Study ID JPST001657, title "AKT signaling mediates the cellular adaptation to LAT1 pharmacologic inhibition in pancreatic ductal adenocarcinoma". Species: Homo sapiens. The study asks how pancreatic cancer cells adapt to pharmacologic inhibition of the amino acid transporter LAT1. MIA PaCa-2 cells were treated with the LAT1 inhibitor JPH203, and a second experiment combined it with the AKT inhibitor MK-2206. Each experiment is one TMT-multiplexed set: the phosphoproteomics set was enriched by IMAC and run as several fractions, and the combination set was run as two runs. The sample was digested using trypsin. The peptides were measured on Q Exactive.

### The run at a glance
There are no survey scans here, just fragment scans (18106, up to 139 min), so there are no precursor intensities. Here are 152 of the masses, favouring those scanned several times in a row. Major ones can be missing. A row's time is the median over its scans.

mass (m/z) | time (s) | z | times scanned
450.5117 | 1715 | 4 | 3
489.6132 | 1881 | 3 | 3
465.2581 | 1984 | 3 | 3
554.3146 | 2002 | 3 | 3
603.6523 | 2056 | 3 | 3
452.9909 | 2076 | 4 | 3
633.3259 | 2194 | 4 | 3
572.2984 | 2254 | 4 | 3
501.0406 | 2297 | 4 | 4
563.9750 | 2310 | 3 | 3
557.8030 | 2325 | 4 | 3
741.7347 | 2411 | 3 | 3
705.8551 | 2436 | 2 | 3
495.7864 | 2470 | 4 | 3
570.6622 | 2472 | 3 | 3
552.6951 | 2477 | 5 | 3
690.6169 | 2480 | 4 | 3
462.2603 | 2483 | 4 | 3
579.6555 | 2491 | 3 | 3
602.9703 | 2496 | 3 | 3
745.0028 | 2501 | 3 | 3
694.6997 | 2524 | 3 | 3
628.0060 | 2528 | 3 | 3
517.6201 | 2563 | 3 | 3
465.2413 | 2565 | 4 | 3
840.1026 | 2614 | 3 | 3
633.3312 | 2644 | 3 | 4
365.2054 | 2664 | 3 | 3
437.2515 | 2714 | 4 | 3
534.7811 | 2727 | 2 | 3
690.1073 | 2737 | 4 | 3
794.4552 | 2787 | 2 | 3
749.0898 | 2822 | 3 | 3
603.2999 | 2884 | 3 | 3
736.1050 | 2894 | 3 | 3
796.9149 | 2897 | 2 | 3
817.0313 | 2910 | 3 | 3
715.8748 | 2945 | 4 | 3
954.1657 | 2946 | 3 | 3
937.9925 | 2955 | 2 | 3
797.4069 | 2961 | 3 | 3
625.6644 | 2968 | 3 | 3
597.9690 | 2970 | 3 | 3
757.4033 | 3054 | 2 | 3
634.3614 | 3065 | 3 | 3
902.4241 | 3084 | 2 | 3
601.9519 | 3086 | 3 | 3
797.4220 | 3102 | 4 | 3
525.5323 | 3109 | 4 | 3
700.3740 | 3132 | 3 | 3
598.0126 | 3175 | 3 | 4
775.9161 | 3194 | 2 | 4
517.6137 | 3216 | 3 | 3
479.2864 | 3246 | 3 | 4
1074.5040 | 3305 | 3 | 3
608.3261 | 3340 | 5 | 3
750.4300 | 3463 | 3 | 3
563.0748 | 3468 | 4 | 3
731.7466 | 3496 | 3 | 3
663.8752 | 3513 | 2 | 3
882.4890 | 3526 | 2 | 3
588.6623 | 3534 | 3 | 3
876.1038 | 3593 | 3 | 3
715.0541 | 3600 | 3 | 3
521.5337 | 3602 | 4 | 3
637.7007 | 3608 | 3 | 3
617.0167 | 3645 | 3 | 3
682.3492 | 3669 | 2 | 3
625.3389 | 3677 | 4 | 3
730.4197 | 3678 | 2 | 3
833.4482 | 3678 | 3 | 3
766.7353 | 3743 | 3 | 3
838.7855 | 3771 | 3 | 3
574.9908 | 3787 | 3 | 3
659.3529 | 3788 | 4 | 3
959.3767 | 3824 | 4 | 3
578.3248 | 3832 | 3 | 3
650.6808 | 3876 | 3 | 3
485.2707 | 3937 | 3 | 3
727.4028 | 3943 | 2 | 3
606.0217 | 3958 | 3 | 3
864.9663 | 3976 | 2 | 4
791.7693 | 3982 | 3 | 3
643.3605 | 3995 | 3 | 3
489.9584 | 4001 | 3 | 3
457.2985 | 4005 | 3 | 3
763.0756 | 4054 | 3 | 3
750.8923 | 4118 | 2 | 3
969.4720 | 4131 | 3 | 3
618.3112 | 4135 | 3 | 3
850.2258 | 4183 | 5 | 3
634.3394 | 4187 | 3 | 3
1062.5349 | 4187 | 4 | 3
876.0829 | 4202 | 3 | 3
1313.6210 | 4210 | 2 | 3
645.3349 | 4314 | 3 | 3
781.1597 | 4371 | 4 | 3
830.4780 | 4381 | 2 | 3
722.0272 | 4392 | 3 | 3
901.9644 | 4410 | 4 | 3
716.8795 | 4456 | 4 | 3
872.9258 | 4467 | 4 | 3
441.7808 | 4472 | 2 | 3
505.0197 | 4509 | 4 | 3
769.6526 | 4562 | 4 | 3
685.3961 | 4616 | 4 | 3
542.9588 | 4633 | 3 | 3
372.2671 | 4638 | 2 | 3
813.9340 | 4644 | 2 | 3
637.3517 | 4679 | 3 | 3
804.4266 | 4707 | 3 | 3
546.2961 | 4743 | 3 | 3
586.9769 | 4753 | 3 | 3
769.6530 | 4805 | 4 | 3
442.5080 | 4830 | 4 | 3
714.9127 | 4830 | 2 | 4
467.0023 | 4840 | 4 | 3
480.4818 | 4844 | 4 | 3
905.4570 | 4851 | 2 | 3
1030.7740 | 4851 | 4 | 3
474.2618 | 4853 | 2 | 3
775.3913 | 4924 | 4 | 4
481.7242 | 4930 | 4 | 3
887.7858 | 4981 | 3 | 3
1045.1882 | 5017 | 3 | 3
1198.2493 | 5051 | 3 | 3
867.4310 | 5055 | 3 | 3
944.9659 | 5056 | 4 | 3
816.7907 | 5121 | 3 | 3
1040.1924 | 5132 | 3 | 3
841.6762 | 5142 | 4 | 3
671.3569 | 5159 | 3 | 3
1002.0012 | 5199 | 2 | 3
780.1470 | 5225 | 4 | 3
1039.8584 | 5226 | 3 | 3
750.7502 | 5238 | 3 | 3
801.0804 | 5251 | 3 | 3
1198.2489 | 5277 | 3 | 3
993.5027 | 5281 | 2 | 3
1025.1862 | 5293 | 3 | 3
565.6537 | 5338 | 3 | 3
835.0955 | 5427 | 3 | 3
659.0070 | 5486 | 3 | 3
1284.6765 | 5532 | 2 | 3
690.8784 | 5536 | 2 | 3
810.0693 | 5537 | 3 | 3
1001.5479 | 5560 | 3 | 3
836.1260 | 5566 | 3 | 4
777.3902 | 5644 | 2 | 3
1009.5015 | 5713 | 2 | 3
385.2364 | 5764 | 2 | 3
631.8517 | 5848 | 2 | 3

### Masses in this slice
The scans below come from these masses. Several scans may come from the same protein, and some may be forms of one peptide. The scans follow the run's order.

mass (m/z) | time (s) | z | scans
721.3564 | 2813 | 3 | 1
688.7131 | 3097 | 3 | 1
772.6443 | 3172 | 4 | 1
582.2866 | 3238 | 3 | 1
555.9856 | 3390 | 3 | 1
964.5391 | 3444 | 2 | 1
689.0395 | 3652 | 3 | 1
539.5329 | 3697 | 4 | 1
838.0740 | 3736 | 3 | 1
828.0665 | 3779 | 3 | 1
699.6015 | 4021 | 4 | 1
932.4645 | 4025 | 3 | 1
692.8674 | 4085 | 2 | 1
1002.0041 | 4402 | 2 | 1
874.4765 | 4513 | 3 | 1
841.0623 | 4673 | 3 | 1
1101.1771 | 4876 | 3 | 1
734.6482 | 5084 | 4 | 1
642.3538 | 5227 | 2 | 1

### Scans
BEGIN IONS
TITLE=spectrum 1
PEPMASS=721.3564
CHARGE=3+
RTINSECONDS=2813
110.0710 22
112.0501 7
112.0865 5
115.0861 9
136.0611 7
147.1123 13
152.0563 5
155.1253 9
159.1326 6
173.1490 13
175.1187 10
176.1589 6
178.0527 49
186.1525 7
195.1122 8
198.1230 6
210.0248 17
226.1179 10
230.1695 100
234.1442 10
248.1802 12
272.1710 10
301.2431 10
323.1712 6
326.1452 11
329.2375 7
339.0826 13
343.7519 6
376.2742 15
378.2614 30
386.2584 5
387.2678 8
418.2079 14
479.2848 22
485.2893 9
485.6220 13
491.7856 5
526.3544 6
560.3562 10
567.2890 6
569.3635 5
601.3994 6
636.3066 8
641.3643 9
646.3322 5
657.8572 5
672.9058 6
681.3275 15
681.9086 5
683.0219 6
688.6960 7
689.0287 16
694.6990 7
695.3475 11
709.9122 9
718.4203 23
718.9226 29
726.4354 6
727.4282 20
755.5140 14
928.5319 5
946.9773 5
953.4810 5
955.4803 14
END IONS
What it could be: no confident match

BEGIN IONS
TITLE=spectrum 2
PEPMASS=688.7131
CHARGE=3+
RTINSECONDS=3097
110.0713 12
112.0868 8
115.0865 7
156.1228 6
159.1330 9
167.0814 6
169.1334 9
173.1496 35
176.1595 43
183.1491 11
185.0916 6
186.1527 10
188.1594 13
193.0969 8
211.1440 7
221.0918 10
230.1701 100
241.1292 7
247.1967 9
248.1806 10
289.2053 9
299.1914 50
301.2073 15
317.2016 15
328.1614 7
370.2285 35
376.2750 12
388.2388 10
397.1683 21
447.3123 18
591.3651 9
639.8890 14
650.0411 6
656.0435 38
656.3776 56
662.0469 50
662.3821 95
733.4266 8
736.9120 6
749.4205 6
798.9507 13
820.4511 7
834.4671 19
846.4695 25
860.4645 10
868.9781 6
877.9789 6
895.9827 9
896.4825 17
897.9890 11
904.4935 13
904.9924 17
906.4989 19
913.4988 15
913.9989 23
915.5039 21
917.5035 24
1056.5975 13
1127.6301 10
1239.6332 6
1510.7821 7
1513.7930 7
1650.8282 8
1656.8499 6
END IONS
What it could be: not identified

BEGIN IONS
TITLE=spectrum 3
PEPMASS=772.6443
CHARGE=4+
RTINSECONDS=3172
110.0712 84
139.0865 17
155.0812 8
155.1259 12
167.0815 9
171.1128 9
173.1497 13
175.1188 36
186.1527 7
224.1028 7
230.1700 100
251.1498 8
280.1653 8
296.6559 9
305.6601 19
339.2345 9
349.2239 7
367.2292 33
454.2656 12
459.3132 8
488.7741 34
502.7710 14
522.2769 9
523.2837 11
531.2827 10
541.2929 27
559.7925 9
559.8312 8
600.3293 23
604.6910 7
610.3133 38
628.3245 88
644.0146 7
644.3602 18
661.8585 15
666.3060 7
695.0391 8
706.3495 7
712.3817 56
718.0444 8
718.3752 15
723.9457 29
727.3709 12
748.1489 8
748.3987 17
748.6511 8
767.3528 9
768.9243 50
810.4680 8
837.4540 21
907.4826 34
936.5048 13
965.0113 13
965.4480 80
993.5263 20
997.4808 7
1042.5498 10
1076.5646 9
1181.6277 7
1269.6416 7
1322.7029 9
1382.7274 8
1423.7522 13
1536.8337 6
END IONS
What it could be: {"[+229.1629]-HSSSPLS[+79.9663]PGGPTHLTK[+229.1629]PTTTSSSER": 0.90, "[+229.1629]-HSSS[+79.9663]PLSPGGPTHLTK[+229.1629]PTTTSSSER": 0.10}
From: Nuclear receptor corepressor 2 (NCOR2, Q9Y618)
Explained peaks (best match): 175.1188 y(1) | 666.3060 y(6) | 767.3528 y(7) | 965.4480 y(9) | 1322.7029 y(10) | 661.8585 y(10)^2 | 1423.7522 y(11) | 712.3817 y(11)^2 | 1536.8337 y(12) | 768.9243 y(12)^2 | 837.4540 y(13)^2 | 936.5048 y(15)^2 | 965.0113 y(16)^2 | 993.5263 y(17)^2 | 695.0391 y(18)^3 | 367.2292 b(1) | 454.2656 b(2) | 541.2929 b(3) | 628.3245 b(4) | 1076.5646 y(19)-H3PO4^2 | 1181.6277 y(21)-H3PO4^2 | 523.2837 b(3)-H2O | 610.3133 b(4)-H2O | 305.6601 b(4)-H2O^2 | 907.4826 b(7)-H3PO4 | 502.7710 b(8)-H3PO4^2 | 531.2827 b(9)-H3PO4^2 | 559.7925 b(10)-H3PO4^2 | 727.3709 b(13)-H3PO4^2 | 339.2345 a(1) | 600.3293 a(4) | 748.1489 parent-H3PO4^4 | 155.0812 internal-PG | 251.1498 internal-HL | 459.3132 internal-TK[+229.1629] | 110.0712 imm(H) | 230.1700 intact tag | 748.3987 parent-H3PO4^4 13C | 748.6511 parent-H3PO4^4 13C2

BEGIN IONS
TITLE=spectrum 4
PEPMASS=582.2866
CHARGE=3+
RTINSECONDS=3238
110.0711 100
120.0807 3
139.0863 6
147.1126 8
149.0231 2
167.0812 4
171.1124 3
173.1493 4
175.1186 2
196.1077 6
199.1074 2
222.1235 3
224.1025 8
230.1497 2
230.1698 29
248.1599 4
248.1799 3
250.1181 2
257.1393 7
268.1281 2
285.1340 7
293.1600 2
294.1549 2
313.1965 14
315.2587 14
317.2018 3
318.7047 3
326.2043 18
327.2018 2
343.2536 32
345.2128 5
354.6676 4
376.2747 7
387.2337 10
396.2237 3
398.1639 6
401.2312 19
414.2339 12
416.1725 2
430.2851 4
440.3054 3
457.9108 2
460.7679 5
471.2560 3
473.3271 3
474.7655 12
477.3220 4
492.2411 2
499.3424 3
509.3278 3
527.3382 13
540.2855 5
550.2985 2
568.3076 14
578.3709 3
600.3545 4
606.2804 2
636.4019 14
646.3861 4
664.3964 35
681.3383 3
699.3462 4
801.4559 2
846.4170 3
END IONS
What it could be: no confident match

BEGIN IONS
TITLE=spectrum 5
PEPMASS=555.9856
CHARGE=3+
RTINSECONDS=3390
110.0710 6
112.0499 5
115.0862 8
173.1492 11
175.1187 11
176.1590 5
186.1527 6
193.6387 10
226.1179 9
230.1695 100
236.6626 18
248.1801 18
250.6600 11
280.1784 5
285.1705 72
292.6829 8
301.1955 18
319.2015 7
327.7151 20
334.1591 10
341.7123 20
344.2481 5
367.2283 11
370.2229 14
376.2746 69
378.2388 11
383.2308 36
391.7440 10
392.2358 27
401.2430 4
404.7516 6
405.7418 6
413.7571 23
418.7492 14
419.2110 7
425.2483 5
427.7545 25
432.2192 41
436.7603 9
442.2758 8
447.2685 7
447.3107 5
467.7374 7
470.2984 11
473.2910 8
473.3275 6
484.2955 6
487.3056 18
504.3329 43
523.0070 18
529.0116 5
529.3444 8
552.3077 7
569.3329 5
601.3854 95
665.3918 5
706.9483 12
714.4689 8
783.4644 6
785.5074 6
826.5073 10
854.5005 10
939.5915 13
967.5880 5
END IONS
What it could be: {"[+229.1629]-RNS[+79.9663]LTALPQK[+229.1629]": 0.99}
From: Transforming growth factor beta activator LRRC33 (NRROS, Q86YC3)
Explained peaks: 376.2746 y(1) | 504.3329 y(2) | 601.3854 y(3) | 301.1955 y(3)^2 | 714.4689 y(4) | 785.5074 y(5) | 193.6387 b(1)^2 | 250.6600 b(2)^2 | 334.1591 b(3)^2 | 487.3056 y(2)-NH3 | 292.6829 y(3)-NH3^2 | 569.3329 b(3)-H3PO4 | 285.1705 b(3)-H3PO4^2 | 341.7123 b(4)-H3PO4^2 | 783.4644 b(5)-H3PO4 | 392.2358 b(5)-H3PO4^2 | 432.2192 b(5)-H2O^2 | 854.5005 b(6)-H3PO4 | 427.7545 b(6)-H3PO4^2 | 467.7374 b(6)-H2O^2 | 967.5880 b(7)-H3PO4 | 484.2955 b(7)-H3PO4^2 | 226.1179 internal-PQ | 383.2308 internal-TALP | 230.1695 intact tag

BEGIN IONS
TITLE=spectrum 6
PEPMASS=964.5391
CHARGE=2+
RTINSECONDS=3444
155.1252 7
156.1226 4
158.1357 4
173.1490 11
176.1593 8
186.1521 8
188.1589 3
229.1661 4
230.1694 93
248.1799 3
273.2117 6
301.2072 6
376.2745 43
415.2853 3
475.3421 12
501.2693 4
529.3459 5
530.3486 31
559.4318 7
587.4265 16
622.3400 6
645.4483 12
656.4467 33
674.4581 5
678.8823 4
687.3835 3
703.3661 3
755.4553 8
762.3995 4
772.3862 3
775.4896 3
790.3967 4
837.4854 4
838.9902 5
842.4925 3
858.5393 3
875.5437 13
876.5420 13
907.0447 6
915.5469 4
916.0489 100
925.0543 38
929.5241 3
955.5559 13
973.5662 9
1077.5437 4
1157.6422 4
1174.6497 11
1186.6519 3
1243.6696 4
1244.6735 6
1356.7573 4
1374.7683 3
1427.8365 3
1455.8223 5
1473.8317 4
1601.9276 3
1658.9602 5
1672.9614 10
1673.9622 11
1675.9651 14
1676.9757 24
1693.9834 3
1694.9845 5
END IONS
What it could be: {"[+229.1629]-K[+229.1629]S[+79.9663]PSDTEGLVK[+229.1629]": 0.65, "[+229.1629]-K[+229.1629]SPSDT[+79.9663]EGLVK[+229.1629]": 0.15, "[+229.1629]-K[+229.1629]SPS[+79.9663]DTEGLVK[+229.1629]": 0.15}
From: Myelin protein zero-like protein 1 (MPZL1, O95297)
Explained peaks (best match): 376.2745 y(1) | 475.3421 y(2) | 645.4483 y(4) | 875.5437 y(6) | 1174.6497 y(9) | 587.4265 b(1) | 1243.6696 y(10)-H3PO4 | 622.3400 y(10)-H3PO4^2 | 656.4467 b(2)-H3PO4 | 955.5559 b(5)-H3PO4 | 559.4318 a(1) | 915.5469 parent-H3PO4^2 | 230.1694 intact tag | 876.5420 y(6) 13C | 1244.6735 y(10)-H3PO4 13C

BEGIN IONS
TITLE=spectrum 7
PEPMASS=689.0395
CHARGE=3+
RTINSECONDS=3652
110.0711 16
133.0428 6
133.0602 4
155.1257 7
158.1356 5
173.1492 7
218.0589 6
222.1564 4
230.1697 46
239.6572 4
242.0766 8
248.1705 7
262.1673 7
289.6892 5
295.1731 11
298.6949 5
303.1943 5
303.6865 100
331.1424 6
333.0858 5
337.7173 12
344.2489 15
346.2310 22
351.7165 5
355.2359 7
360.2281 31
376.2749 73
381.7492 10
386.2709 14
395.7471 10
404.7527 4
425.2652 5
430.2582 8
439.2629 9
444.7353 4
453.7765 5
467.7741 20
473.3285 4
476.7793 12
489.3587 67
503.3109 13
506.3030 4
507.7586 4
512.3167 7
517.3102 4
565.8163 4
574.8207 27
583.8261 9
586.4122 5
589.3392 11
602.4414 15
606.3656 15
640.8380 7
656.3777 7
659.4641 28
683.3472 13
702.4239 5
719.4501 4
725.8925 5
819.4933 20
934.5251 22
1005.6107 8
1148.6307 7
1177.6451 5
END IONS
What it could be: {"[+229.1629]-RHT[+79.9663]IASGVDC[+57.0215]GLLK[+229.1629]": 0.99}
From: Suppressor APC domain-containing protein 2 (SAPCD2, Q86UD0)
Explained peaks: 376.2749 y(1) | 489.3587 y(2) | 602.4414 y(3) | 659.4641 y(4) | 819.4933 y(5) | 934.5251 y(6) | 1177.6451 y(9) | 386.2709 b(1) | 262.1673 b(2)^2 | 444.7353 b(5)^2 | 506.3030 b(2)-NH3 | 606.3656 b(3)-H3PO4 | 303.6865 b(3)-H3PO4^2 | 719.4501 b(4)-H3PO4 | 360.2281 b(4)-H3PO4^2 | 395.7471 b(5)-H3PO4^2 | 439.2629 b(6)-H3PO4^2 | 507.7586 b(7)-H2O^2 | 517.3102 b(8)-H3PO4^2 | 1148.6307 b(9)-H3PO4 | 574.8207 b(9)-H3PO4^2 | 683.3472 b(11)-H3PO4^2 | 656.3777 parent-H3PO4^3 | 218.0589 internal-C[+57.0215]G | 331.1424 internal-C[+57.0215]GL | 333.0858 internal-DC[+57.0215]G | 110.0711 imm(H) | 133.0428 imm(C(cam)) | 230.1697 intact tag

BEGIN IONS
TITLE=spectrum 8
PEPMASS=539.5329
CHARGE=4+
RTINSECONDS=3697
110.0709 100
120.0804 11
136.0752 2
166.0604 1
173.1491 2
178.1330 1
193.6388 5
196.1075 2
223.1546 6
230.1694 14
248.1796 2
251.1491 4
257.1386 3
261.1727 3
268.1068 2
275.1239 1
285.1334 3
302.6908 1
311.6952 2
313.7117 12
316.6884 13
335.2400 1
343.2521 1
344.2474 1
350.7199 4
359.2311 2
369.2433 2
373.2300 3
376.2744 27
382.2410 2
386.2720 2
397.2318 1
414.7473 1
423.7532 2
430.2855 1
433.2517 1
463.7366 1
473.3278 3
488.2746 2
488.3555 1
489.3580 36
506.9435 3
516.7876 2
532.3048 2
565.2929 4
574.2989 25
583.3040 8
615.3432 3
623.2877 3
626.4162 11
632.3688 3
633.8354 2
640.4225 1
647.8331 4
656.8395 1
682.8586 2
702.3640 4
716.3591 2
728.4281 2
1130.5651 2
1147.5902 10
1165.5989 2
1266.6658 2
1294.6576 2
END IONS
What it could be: {"[+229.1629]-RYT[+79.9663]LTEGDFHHLK[+229.1629]": 0.99}
From: Voltage-dependent calcium channel beta subunit-associated regulatory protein (CBARP, Q8N350)
Explained peaks: 376.2744 y(1) | 489.3580 y(2) | 626.4162 y(3) | 313.7117 y(3)^2 | 382.2410 y(4)^2 | 656.8395 y(9)^2 | 386.2720 b(1) | 193.6388 b(1)^2 | 623.2877 b(8)^2 | 532.3048 b(2)-NH3 | 632.3688 b(3)-H3PO4 | 316.6884 b(3)-H3PO4^2 | 373.2300 b(4)-H3PO4^2 | 423.7532 b(5)-H3PO4^2 | 463.7366 b(5)-H2O^2 | 488.2746 b(6)-H3PO4^2 | 516.7876 b(7)-H3PO4^2 | 1147.5902 b(8)-H3PO4 | 574.2989 b(8)-H3PO4^2 | 1294.6576 b(9)-H3PO4 | 647.8331 b(9)-H3PO4^2 | 716.3591 b(10)-H3PO4^2 | 223.1546 internal-HL-CO | 251.1491 internal-HL | 257.1386 internal-FH-CO | 275.1239 internal-HH | 285.1334 internal-FH | 110.0709 imm(H) | 120.0804 imm(F) | 136.0752 imm(Y) | 230.1694 intact tag

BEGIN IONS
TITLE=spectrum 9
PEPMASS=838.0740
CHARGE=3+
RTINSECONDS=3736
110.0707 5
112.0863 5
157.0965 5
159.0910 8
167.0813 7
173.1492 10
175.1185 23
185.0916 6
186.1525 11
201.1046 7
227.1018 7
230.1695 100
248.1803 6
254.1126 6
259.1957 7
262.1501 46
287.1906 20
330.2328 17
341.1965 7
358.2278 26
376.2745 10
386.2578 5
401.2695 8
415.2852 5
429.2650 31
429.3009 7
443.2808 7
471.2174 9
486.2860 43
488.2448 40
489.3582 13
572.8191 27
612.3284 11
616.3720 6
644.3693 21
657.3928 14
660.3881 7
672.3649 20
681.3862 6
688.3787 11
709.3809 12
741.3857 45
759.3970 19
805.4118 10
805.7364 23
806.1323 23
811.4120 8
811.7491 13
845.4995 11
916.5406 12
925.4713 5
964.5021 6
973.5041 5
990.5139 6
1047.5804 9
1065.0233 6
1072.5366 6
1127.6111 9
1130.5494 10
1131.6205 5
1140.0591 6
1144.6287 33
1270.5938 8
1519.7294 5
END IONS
What it could be: {"[+229.1629]-GAAGWSPS[+79.9663]SSGNPMAK[+229.1629]PESR": 0.40, "[+229.1629]-GAAGWSPSSS[+79.9663]GNPMAK[+229.1629]PESR": 0.30, "[+229.1629]-GAAGWSPSS[+79.9663]SGNPMAK[+229.1629]PESR": 0.20, "[+229.1629]-GAAGWS[+79.9663]PSSSGNPMAK[+229.1629]PESR": 0.10}
From: Peroxynitrite isomerase THAP4 (THAP4, Q8WY91)
Explained peaks (best match): 175.1185 y(1) | 262.1501 y(2) | 488.2448 y(4) | 845.4995 y(5) | 916.5406 y(6) | 1047.5804 y(7) | 1144.6287 y(8) | 572.8191 y(8)^2 | 287.1906 b(1) | 358.2278 b(2) | 429.2650 b(3) | 486.2860 b(4) | 672.3649 b(5) | 759.3970 b(6) | 471.2174 y(4)-NH3 | 1127.6111 y(8)-NH3 | 741.3857 b(6)-H2O | 925.4713 b(8)-H3PO4 | 1270.5938 b(12)-H3PO4 | 259.1957 a(1) | 330.2328 a(2) | 401.2695 a(3) | 644.3693 a(5) | 805.4118 parent-H3PO4^3 | 157.0965 internal-SP-CO | 167.0813 internal-SP-H2O | 185.0916 internal-SP | 227.1018 internal-PE | 429.3009 internal-AK[+229.1629] | 657.3928 internal-PMAK[+229.1629] | 112.0863 imm(R-NH3) | 159.0910 imm(W) | 230.1695 intact tag

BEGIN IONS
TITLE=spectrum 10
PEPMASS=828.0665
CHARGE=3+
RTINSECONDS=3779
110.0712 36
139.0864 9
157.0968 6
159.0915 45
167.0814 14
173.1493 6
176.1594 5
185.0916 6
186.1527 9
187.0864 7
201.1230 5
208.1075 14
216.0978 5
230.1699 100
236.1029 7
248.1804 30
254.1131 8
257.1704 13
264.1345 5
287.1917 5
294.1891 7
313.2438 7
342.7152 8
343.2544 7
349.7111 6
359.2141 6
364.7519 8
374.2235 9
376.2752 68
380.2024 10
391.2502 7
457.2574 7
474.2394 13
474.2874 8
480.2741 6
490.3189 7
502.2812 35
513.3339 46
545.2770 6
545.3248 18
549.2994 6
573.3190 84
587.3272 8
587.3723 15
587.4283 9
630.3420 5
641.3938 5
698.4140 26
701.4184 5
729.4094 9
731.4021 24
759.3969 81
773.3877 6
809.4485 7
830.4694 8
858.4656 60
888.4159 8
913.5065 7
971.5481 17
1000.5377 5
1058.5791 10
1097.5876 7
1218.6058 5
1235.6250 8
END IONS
What it could be: {"[+229.1629]-GSQAWVLSC[+57.0215]S[+79.9663]PSSQGQHK[+229.1629]": 0.98}
From: E3 ubiquitin-protein ligase RFWD3 (RFWD3, Q6PCD5)
Explained peaks: 376.2752 y(1) | 513.3339 y(2) | 257.1704 y(2)^2 | 641.3938 y(3) | 698.4140 y(4) | 349.7111 y(4)^2 | 913.5065 y(6) | 457.2574 y(6)^2 | 1000.5377 y(7) | 1097.5876 y(8) | 549.2994 y(8)^2 | 287.1917 b(1) | 374.2235 b(2) | 502.2812 b(3) | 573.3190 b(4) | 759.3969 b(5) | 858.4656 b(6) | 971.5481 b(7) | 1058.5791 b(8) | 1218.6058 b(9) | 809.4485 y(5)-NH3 | 474.2874 a(3) | 545.3248 a(4) | 731.4021 a(5) | 830.4694 a(6) | 157.0968 internal-PS-CO | 167.0814 internal-PS-H2O | 185.0916 internal-PS | 201.1230 internal-LS | 216.0978 internal-SQ | 110.0712 imm(H) | 159.0915 imm(W) | 230.1699 intact tag

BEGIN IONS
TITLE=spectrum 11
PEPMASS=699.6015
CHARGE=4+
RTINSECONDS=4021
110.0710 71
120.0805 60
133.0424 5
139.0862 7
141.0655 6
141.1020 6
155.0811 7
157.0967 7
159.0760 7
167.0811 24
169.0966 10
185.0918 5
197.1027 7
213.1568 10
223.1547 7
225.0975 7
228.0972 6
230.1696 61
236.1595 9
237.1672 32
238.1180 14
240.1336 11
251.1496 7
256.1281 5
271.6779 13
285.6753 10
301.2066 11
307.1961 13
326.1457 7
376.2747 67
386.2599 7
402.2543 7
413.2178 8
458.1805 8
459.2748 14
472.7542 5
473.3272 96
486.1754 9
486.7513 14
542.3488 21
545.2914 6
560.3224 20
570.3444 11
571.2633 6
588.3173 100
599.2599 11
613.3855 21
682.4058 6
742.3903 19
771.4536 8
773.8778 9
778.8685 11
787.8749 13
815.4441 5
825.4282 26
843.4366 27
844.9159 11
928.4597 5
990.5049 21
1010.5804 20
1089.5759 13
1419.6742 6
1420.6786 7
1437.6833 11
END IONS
What it could be: {"[+229.1629]-ATGEPGTFVC[+57.0215]TSHLPAAASAS[+79.9663]PK[+229.1629]": 0.99}
From: MICAL-like protein 2 (MICALL2, Q8IY33)
Explained peaks: 376.2747 y(1) | 473.3272 y(2) | 237.1672 y(2)^2 | 301.2066 b(1) | 402.2543 b(2) | 459.2748 b(3) | 588.3173 b(4) | 742.3903 b(6) | 843.4366 b(7) | 990.5049 b(8) | 1089.5759 b(9) | 1437.6833 b(12) | 787.8749 b(13)^2 | 928.4597 b(16)^2 | 542.3488 y(3)-H3PO4 | 271.6779 y(3)-H3PO4^2 | 613.3855 y(4)-H3PO4 | 307.1961 y(4)-H3PO4^2 | 771.4536 y(6)-H3PO4 | 1010.5804 y(9)-H3PO4 | 825.4282 b(7)-H2O | 1419.6742 b(12)-H2O | 778.8685 b(13)-H2O^2 | 560.3224 a(4) | 815.4441 a(7) | 141.0655 internal-TG-H2O | 141.1020 internal-PA-CO | 155.0811 internal-PG | 159.0760 internal-TG | 169.0966 internal-PA | 197.1027 internal-SH-CO | 223.1547 internal-HL-CO | 225.0975 internal-SH | 238.1180 internal-PGT-H2O | 240.1336 internal-PAA | 251.1496 internal-HL | 256.1281 internal-PGT | 326.1457 internal-TSH | 486.1754 internal-C[+57.0215]TSH | 110.0710 imm(H) | 120.0805 imm(F) | 133.0424 imm(C(cam)) | 230.1696 intact tag | 1420.6786 b(12)-H2O 13C

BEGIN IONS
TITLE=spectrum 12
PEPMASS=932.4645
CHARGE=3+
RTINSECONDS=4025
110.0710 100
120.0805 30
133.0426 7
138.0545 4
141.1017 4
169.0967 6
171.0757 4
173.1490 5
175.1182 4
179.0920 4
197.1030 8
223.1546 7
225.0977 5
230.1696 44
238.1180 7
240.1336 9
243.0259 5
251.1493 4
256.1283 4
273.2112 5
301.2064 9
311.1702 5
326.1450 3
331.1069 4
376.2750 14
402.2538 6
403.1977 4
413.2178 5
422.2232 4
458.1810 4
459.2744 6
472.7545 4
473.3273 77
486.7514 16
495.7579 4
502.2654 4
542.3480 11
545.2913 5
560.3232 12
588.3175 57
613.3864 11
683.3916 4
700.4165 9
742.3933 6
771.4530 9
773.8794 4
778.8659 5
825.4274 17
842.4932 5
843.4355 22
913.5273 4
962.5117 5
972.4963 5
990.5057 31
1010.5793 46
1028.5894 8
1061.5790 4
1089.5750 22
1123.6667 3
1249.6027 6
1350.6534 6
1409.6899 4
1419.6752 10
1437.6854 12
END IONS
Same neutral mass as scan 11, in a different charge state and at about the same time. Recurring here: scan 11's b(4), b(6), b(7), b(8), b(9), b(12), y(1) and y(2).
What it could be: {"[+229.1629]-ATGEPGTFVC[+57.0215]TSHLPAAASAS[+79.9663]PK[+229.1629]": 0.98}
From: MICAL-like protein 2 (MICALL2, Q8IY33)
Explained peaks: 376.2750 y(1) | 473.3273 y(2) | 301.2064 b(1) | 402.2538 b(2) | 459.2744 b(3) | 588.3175 b(4) | 742.3933 b(6) | 843.4355 b(7) | 990.5057 b(8) | 1089.5750 b(9) | 1249.6027 b(10) | 1350.6534 b(11) | 1437.6854 b(12) | 542.3480 y(3)-H3PO4 | 613.3864 y(4)-H3PO4 | 700.4165 y(5)-H3PO4 | 771.4530 y(6)-H3PO4 | 842.4932 y(7)-H3PO4 | 913.5273 y(8)-H3PO4 | 1010.5793 y(9)-H3PO4 | 1123.6667 y(10)-H3PO4 | 825.4274 b(7)-H2O | 972.4963 b(8)-H2O | 1419.6752 b(12)-H2O | 778.8659 b(13)-H2O^2 | 273.2112 a(1) | 560.3232 a(4) | 962.5117 a(8) | 1061.5790 a(9) | 1409.6899 a(12) | 141.1017 internal-PA-CO | 169.0967 internal-PA | 197.1030 internal-SH-CO | 223.1546 internal-HL-CO | 225.0977 internal-SH | 238.1180 internal-PGT-H2O | 240.1336 internal-PAA | 251.1493 internal-HL | 256.1283 internal-PGT | 311.1702 internal-PAAA | 326.1450 internal-TSH | 403.1977 internal-PGTF | 502.2654 internal-PGTFV | 110.0710 imm(H) | 120.0805 imm(F) | 133.0426 imm(C(cam)) | 230.1696 intact tag

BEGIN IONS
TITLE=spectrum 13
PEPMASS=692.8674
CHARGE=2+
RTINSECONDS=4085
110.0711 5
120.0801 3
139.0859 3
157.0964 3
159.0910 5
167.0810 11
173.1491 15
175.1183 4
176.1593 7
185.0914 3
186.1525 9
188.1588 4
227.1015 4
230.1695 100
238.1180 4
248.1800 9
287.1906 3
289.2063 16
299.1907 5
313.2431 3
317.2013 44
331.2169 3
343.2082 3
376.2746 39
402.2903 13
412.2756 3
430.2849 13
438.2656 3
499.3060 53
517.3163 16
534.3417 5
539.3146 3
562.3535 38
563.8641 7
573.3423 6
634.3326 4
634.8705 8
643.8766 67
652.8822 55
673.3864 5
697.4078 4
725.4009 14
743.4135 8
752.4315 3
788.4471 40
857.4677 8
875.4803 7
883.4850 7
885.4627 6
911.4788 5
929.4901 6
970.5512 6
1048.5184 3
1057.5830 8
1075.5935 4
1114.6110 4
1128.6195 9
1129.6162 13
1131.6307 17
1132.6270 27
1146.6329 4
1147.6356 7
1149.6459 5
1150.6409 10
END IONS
What it could be: {"[+229.1629]-SIS[+79.9663]PEWK[+229.1629]": 0.99}
From: Unconventional myosin-Ic (MYO1C, O00159)
Explained peaks: 376.2746 y(1) | 562.3535 y(2) | 788.4471 y(4) | 317.2013 b(1) | 430.2849 b(2) | 673.3864 y(3)-H2O | 857.4677 y(5)-H3PO4 | 970.5512 y(6)-H3PO4 | 412.2756 b(2)-H2O | 499.3060 b(3)-H3PO4 | 725.4009 b(5)-H3PO4 | 911.4788 b(6)-H3PO4 | 289.2063 a(1) | 402.2903 a(2) | 643.8766 parent-H3PO4^2 | 227.1015 internal-PE | 159.0910 imm(W) | 230.1695 intact tag

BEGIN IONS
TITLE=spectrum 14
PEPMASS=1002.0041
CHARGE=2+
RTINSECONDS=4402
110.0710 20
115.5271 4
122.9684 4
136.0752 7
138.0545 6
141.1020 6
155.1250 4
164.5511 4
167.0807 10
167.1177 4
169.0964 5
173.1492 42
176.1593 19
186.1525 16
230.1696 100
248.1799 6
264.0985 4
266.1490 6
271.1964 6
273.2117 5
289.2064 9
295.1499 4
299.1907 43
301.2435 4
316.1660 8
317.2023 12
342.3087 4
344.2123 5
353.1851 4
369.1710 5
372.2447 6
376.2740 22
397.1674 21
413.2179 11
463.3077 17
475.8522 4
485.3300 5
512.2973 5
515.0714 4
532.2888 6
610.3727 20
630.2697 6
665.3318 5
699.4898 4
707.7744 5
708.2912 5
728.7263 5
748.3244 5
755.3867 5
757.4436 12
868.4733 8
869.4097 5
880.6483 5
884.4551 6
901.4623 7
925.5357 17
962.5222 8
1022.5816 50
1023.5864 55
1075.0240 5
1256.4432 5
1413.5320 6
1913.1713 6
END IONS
What it could be: {"[+229.1629]-S[+79.9663]PGNTSQPPAFFSK[+229.1629]": 0.70, "[+229.1629]-SPGNT[+79.9663]SQPPAFFSK[+229.1629]": 0.20}
From: Nuclear receptor corepressor 2 (NCOR2, Q9Y618)
Explained peaks (best match): 376.2740 y(1) | 463.3077 y(2) | 610.3727 y(3) | 757.4436 y(4) | 925.5357 y(6) | 1022.5816 y(7) | 755.3867 y(12)^2 | 397.1674 b(1) | 748.3244 b(5)-H2O | 369.1710 a(1) | 266.1490 internal-PPA | 316.1660 internal-PAF | 413.2179 internal-PPAF | 230.1696 intact tag | 1023.5864 y(7) 13C

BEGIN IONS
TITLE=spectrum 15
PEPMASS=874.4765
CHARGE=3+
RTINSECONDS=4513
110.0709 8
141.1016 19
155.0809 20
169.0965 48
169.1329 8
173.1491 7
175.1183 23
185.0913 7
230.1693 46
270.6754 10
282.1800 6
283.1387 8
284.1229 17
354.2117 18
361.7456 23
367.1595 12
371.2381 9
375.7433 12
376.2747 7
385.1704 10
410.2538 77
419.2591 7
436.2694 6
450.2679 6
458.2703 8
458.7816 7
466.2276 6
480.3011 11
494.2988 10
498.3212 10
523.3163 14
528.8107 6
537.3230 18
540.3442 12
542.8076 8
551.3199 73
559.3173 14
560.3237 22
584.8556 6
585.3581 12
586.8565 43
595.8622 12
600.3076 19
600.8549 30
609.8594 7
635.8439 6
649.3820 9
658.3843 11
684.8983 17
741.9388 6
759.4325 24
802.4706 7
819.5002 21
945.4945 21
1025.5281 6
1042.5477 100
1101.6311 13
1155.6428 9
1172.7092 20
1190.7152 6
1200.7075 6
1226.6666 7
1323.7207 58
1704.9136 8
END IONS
What it could be: {"[+229.1629]-PGRPLS[+79.9663]PANVPALPGETVTSPVR": 0.99}
From: MICAL-like protein 2 (MICALL2, Q8IY33)
Explained peaks: 175.1183 y(1) | 371.2381 y(3) | 458.2703 y(4) | 559.3173 y(5) | 658.3843 y(6) | 759.4325 y(7) | 945.4945 y(9) | 1042.5477 y(10) | 1226.6666 y(12) | 1323.7207 y(13) | 1704.9136 y(17) | 540.3442 b(3) | 270.6754 b(3)^2 | 375.7433 b(5)^2 | 600.3076 b(9)^2 | 354.2117 y(3)-NH3 | 1025.5281 y(10)-NH3 | 523.3163 b(3)-NH3 | 819.5002 b(6)-H3PO4 | 410.2538 b(6)-H3PO4^2 | 458.7816 b(7)-H3PO4^2 | 494.2988 b(8)-H3PO4^2 | 1101.6311 b(9)-H3PO4 | 551.3199 b(9)-H3PO4^2 | 1200.7075 b(10)-H3PO4 | 600.8549 b(10)-H3PO4^2 | 649.3820 b(11)-H3PO4^2 | 684.8983 b(12)-H3PO4^2 | 141.1016 internal-PA-CO | 155.0809 internal-PG | 169.0965 internal-PA | 185.0913 internal-SP | 282.1800 internal-PAL | 283.1387 internal-PAN | 284.1229 internal-PGE | 385.1704 internal-PGET | 230.1693 intact tag

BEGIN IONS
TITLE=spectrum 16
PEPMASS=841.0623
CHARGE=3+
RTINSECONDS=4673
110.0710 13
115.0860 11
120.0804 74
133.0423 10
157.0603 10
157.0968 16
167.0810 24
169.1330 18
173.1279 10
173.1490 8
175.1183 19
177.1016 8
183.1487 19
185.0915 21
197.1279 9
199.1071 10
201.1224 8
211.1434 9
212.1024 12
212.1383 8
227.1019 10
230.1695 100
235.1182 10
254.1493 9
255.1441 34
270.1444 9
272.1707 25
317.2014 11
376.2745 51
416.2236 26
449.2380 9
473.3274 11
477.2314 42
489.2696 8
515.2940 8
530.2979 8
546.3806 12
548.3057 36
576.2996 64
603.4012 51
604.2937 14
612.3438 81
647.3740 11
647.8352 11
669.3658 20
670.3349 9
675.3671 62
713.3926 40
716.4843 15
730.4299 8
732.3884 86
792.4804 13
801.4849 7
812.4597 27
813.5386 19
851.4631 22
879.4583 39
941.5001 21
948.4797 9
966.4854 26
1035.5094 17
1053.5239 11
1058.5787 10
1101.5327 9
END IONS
What it could be: {"[+229.1629]-SC[+57.0215]VVGFSSLS[+79.9663]SC[+57.0215]EVTPVGSPR": 0.50, "[+229.1629]-SC[+57.0215]VVGFSSLSS[+79.9663]C[+57.0215]EVTPVGSPR": 0.45}
From: Keratin, type II cytoskeletal 80 (KRT80, Q6KB66) (or a close relative)
Explained peaks (best match): 175.1183 y(1) | 272.1707 y(2) | 416.2236 y(4) | 515.2940 y(5) | 612.3438 y(6) | 713.3926 y(7) | 812.4597 y(8) | 941.5001 y(9) | 1101.5327 y(10) | 317.2014 b(1) | 477.2314 b(2) | 576.2996 b(3) | 675.3671 b(4) | 732.3884 b(5) | 879.4583 b(6) | 966.4854 b(7) | 1053.5239 b(8) | 255.1441 y(2)-NH3 | 948.4797 b(7)-H2O | 1035.5094 b(8)-H2O | 449.2380 a(2) | 548.3057 a(3) | 647.3740 a(4) | 851.4631 a(6) | 157.0968 internal-VG | 167.0810 internal-SP-H2O | 169.1330 internal-PV-CO | 173.1279 internal-SL-CO | 185.0915 internal-SP | 197.1279 internal-PV | 199.1071 internal-TP | 201.1224 internal-SL | 254.1493 internal-PVG | 120.0804 imm(F) | 133.0423 imm(C(cam)) | 230.1695 intact tag

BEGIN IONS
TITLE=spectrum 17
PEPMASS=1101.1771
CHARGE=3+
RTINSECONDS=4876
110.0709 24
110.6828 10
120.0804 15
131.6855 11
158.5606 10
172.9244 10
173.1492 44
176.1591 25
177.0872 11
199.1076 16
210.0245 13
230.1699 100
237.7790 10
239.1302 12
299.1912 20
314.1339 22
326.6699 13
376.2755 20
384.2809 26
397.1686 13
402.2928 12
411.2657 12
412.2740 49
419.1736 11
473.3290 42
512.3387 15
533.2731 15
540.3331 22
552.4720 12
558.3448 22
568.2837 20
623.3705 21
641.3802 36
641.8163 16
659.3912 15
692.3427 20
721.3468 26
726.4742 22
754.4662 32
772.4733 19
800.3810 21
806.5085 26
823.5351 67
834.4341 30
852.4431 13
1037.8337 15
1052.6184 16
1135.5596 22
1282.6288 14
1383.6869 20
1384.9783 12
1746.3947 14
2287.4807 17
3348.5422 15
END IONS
What it could be: no confident match

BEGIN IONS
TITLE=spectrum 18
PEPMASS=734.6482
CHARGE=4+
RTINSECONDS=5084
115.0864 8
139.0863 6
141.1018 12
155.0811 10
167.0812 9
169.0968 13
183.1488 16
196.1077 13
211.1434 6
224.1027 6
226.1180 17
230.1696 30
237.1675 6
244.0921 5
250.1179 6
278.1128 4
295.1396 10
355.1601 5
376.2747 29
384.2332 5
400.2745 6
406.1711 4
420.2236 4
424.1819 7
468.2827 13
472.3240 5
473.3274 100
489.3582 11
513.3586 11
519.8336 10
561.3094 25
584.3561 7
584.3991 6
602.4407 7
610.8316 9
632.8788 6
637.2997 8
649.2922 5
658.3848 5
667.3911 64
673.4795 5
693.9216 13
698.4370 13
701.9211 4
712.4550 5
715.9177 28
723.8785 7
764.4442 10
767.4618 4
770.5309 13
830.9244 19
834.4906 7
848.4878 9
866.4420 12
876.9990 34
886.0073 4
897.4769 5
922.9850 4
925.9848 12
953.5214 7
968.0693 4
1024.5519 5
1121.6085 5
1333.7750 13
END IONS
What it could be: {"[+229.1629]-YEDK[+229.1629]PEPEVDALGS[+79.9663]PPALLK[+229.1629]": 0.99}
From: Very large A-kinase anchor protein (CRYBG3, Q68DQ2)
Explained peaks: 376.2747 y(1) | 489.3582 y(2) | 602.4407 y(3) | 673.4795 y(4) | 770.5309 y(5) | 637.2997 b(3) | 610.8316 b(6)^2 | 723.8785 b(8)^2 | 830.9244 b(10)^2 | 866.4420 b(11)^2 | 922.9850 b(12)^2 | 230.1696 intact tag

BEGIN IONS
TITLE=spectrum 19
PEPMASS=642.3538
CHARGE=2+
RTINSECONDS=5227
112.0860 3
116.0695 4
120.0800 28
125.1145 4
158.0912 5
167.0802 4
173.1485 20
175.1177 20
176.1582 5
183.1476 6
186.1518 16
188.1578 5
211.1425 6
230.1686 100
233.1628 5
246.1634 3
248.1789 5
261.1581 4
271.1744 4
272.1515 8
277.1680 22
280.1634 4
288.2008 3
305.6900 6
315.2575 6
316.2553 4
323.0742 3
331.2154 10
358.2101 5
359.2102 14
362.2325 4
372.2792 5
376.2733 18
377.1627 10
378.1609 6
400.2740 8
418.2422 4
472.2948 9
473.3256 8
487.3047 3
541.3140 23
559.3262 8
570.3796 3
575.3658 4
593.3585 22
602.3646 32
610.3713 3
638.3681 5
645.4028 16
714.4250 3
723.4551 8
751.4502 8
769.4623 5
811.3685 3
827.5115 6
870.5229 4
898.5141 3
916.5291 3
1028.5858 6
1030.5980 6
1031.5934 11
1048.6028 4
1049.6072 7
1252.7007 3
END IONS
What it could be: {"[+229.1629]-ELS[+79.9663]PLFLR": 0.98}
From: Small subunit processome component 20 homolog (UTP20, O75691)
Explained peaks: 175.1177 y(1) | 288.2008 y(2) | 645.4028 y(5) | 359.2102 b(1) | 472.2948 b(2) | 158.0912 y(1)-NH3 | 271.1744 y(2)-NH3 | 418.2422 y(3)-NH3 | 714.4250 y(6)-H3PO4 | 827.5115 y(7)-H3PO4 | 541.3140 b(3)-H3PO4 | 638.3681 b(4)-H3PO4 | 751.4502 b(5)-H3PO4 | 898.5141 b(6)-H3PO4 | 331.2154 a(1) | 593.3585 parent-H3PO4^2 | 358.2101 internal-PLF | 112.0860 imm(R-NH3) | 120.0800 imm(F) | 230.1686 intact tag

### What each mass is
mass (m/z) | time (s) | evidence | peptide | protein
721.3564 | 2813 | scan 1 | not assigned | -
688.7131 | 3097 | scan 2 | not assigned | -
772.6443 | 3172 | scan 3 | [+229.1629]-HSSSPLS[+79.9663]PGGPTHLTK[+229.1629]PTTTSSSER (site uncertain) | NCOR2
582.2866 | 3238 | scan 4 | not assigned | -
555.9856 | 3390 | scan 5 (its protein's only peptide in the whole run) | [+229.1629]-RNS[+79.9663]LTALPQK[+229.1629] | NRROS (rests on one peptide)
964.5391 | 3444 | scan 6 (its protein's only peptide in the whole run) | [+229.1629]-K[+229.1629]S[+79.9663]PSDTEGLVK[+229.1629] (site uncertain) | MPZL1 (rests on one peptide)
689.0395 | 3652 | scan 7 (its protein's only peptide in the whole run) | [+229.1629]-RHT[+79.9663]IASGVDC[+57.0215]GLLK[+229.1629] | SAPCD2 (rests on one peptide)
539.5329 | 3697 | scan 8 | [+229.1629]-RYT[+79.9663]LTEGDFHHLK[+229.1629] | CBARP
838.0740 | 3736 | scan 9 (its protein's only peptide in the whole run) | [+229.1629]-GAAGWSPS[+79.9663]SSGNPMAK[+229.1629]PESR (site uncertain) | THAP4 (rests on one peptide)
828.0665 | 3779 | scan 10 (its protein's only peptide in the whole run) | [+229.1629]-GSQAWVLSC[+57.0215]S[+79.9663]PSSQGQHK[+229.1629] | RFWD3 (rests on one peptide)
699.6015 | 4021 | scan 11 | [+229.1629]-ATGEPGTFVC[+57.0215]TSHLPAAASAS[+79.9663]PK[+229.1629] | MICALL2
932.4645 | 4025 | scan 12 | [+229.1629]-ATGEPGTFVC[+57.0215]TSHLPAAASAS[+79.9663]PK[+229.1629] | MICALL2
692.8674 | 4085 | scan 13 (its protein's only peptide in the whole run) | [+229.1629]-SIS[+79.9663]PEWK[+229.1629] | MYO1C (rests on one peptide)
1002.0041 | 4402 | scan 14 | [+229.1629]-S[+79.9663]PGNTSQPPAFFSK[+229.1629] (site uncertain) | NCOR2
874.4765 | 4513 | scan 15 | [+229.1629]-PGRPLS[+79.9663]PANVPALPGETVTSPVR | MICALL2
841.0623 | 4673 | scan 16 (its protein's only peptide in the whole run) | [+229.1629]-SC[+57.0215]VVGFSSLS[+79.9663]SC[+57.0215]EVTPVGSPR (site uncertain) | KRT80 (or a close relative) (rests on one peptide)
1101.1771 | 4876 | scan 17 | not assigned | -
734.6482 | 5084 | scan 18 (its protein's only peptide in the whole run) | [+229.1629]-YEDK[+229.1629]PEPEVDALGS[+79.9663]PPALLK[+229.1629] | CRYBG3 (rests on one peptide)
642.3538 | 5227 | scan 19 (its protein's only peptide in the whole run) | [+229.1629]-ELS[+79.9663]PLFLR | UTP20 (rests on one peptide)

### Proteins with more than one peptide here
- Scans 3 and 14: 2 peptides of Nuclear receptor corepressor 2 (NCOR2, Q9Y618). These scans cover residues 1772-1796 and 2258-2271 of its 2514 residues.
- Scans 11, 12 and 15: 2 peptides of MICAL-like protein 2 (MICALL2, Q8IY33). These scans cover residues 229-251 and 707-729 of its 904 residues.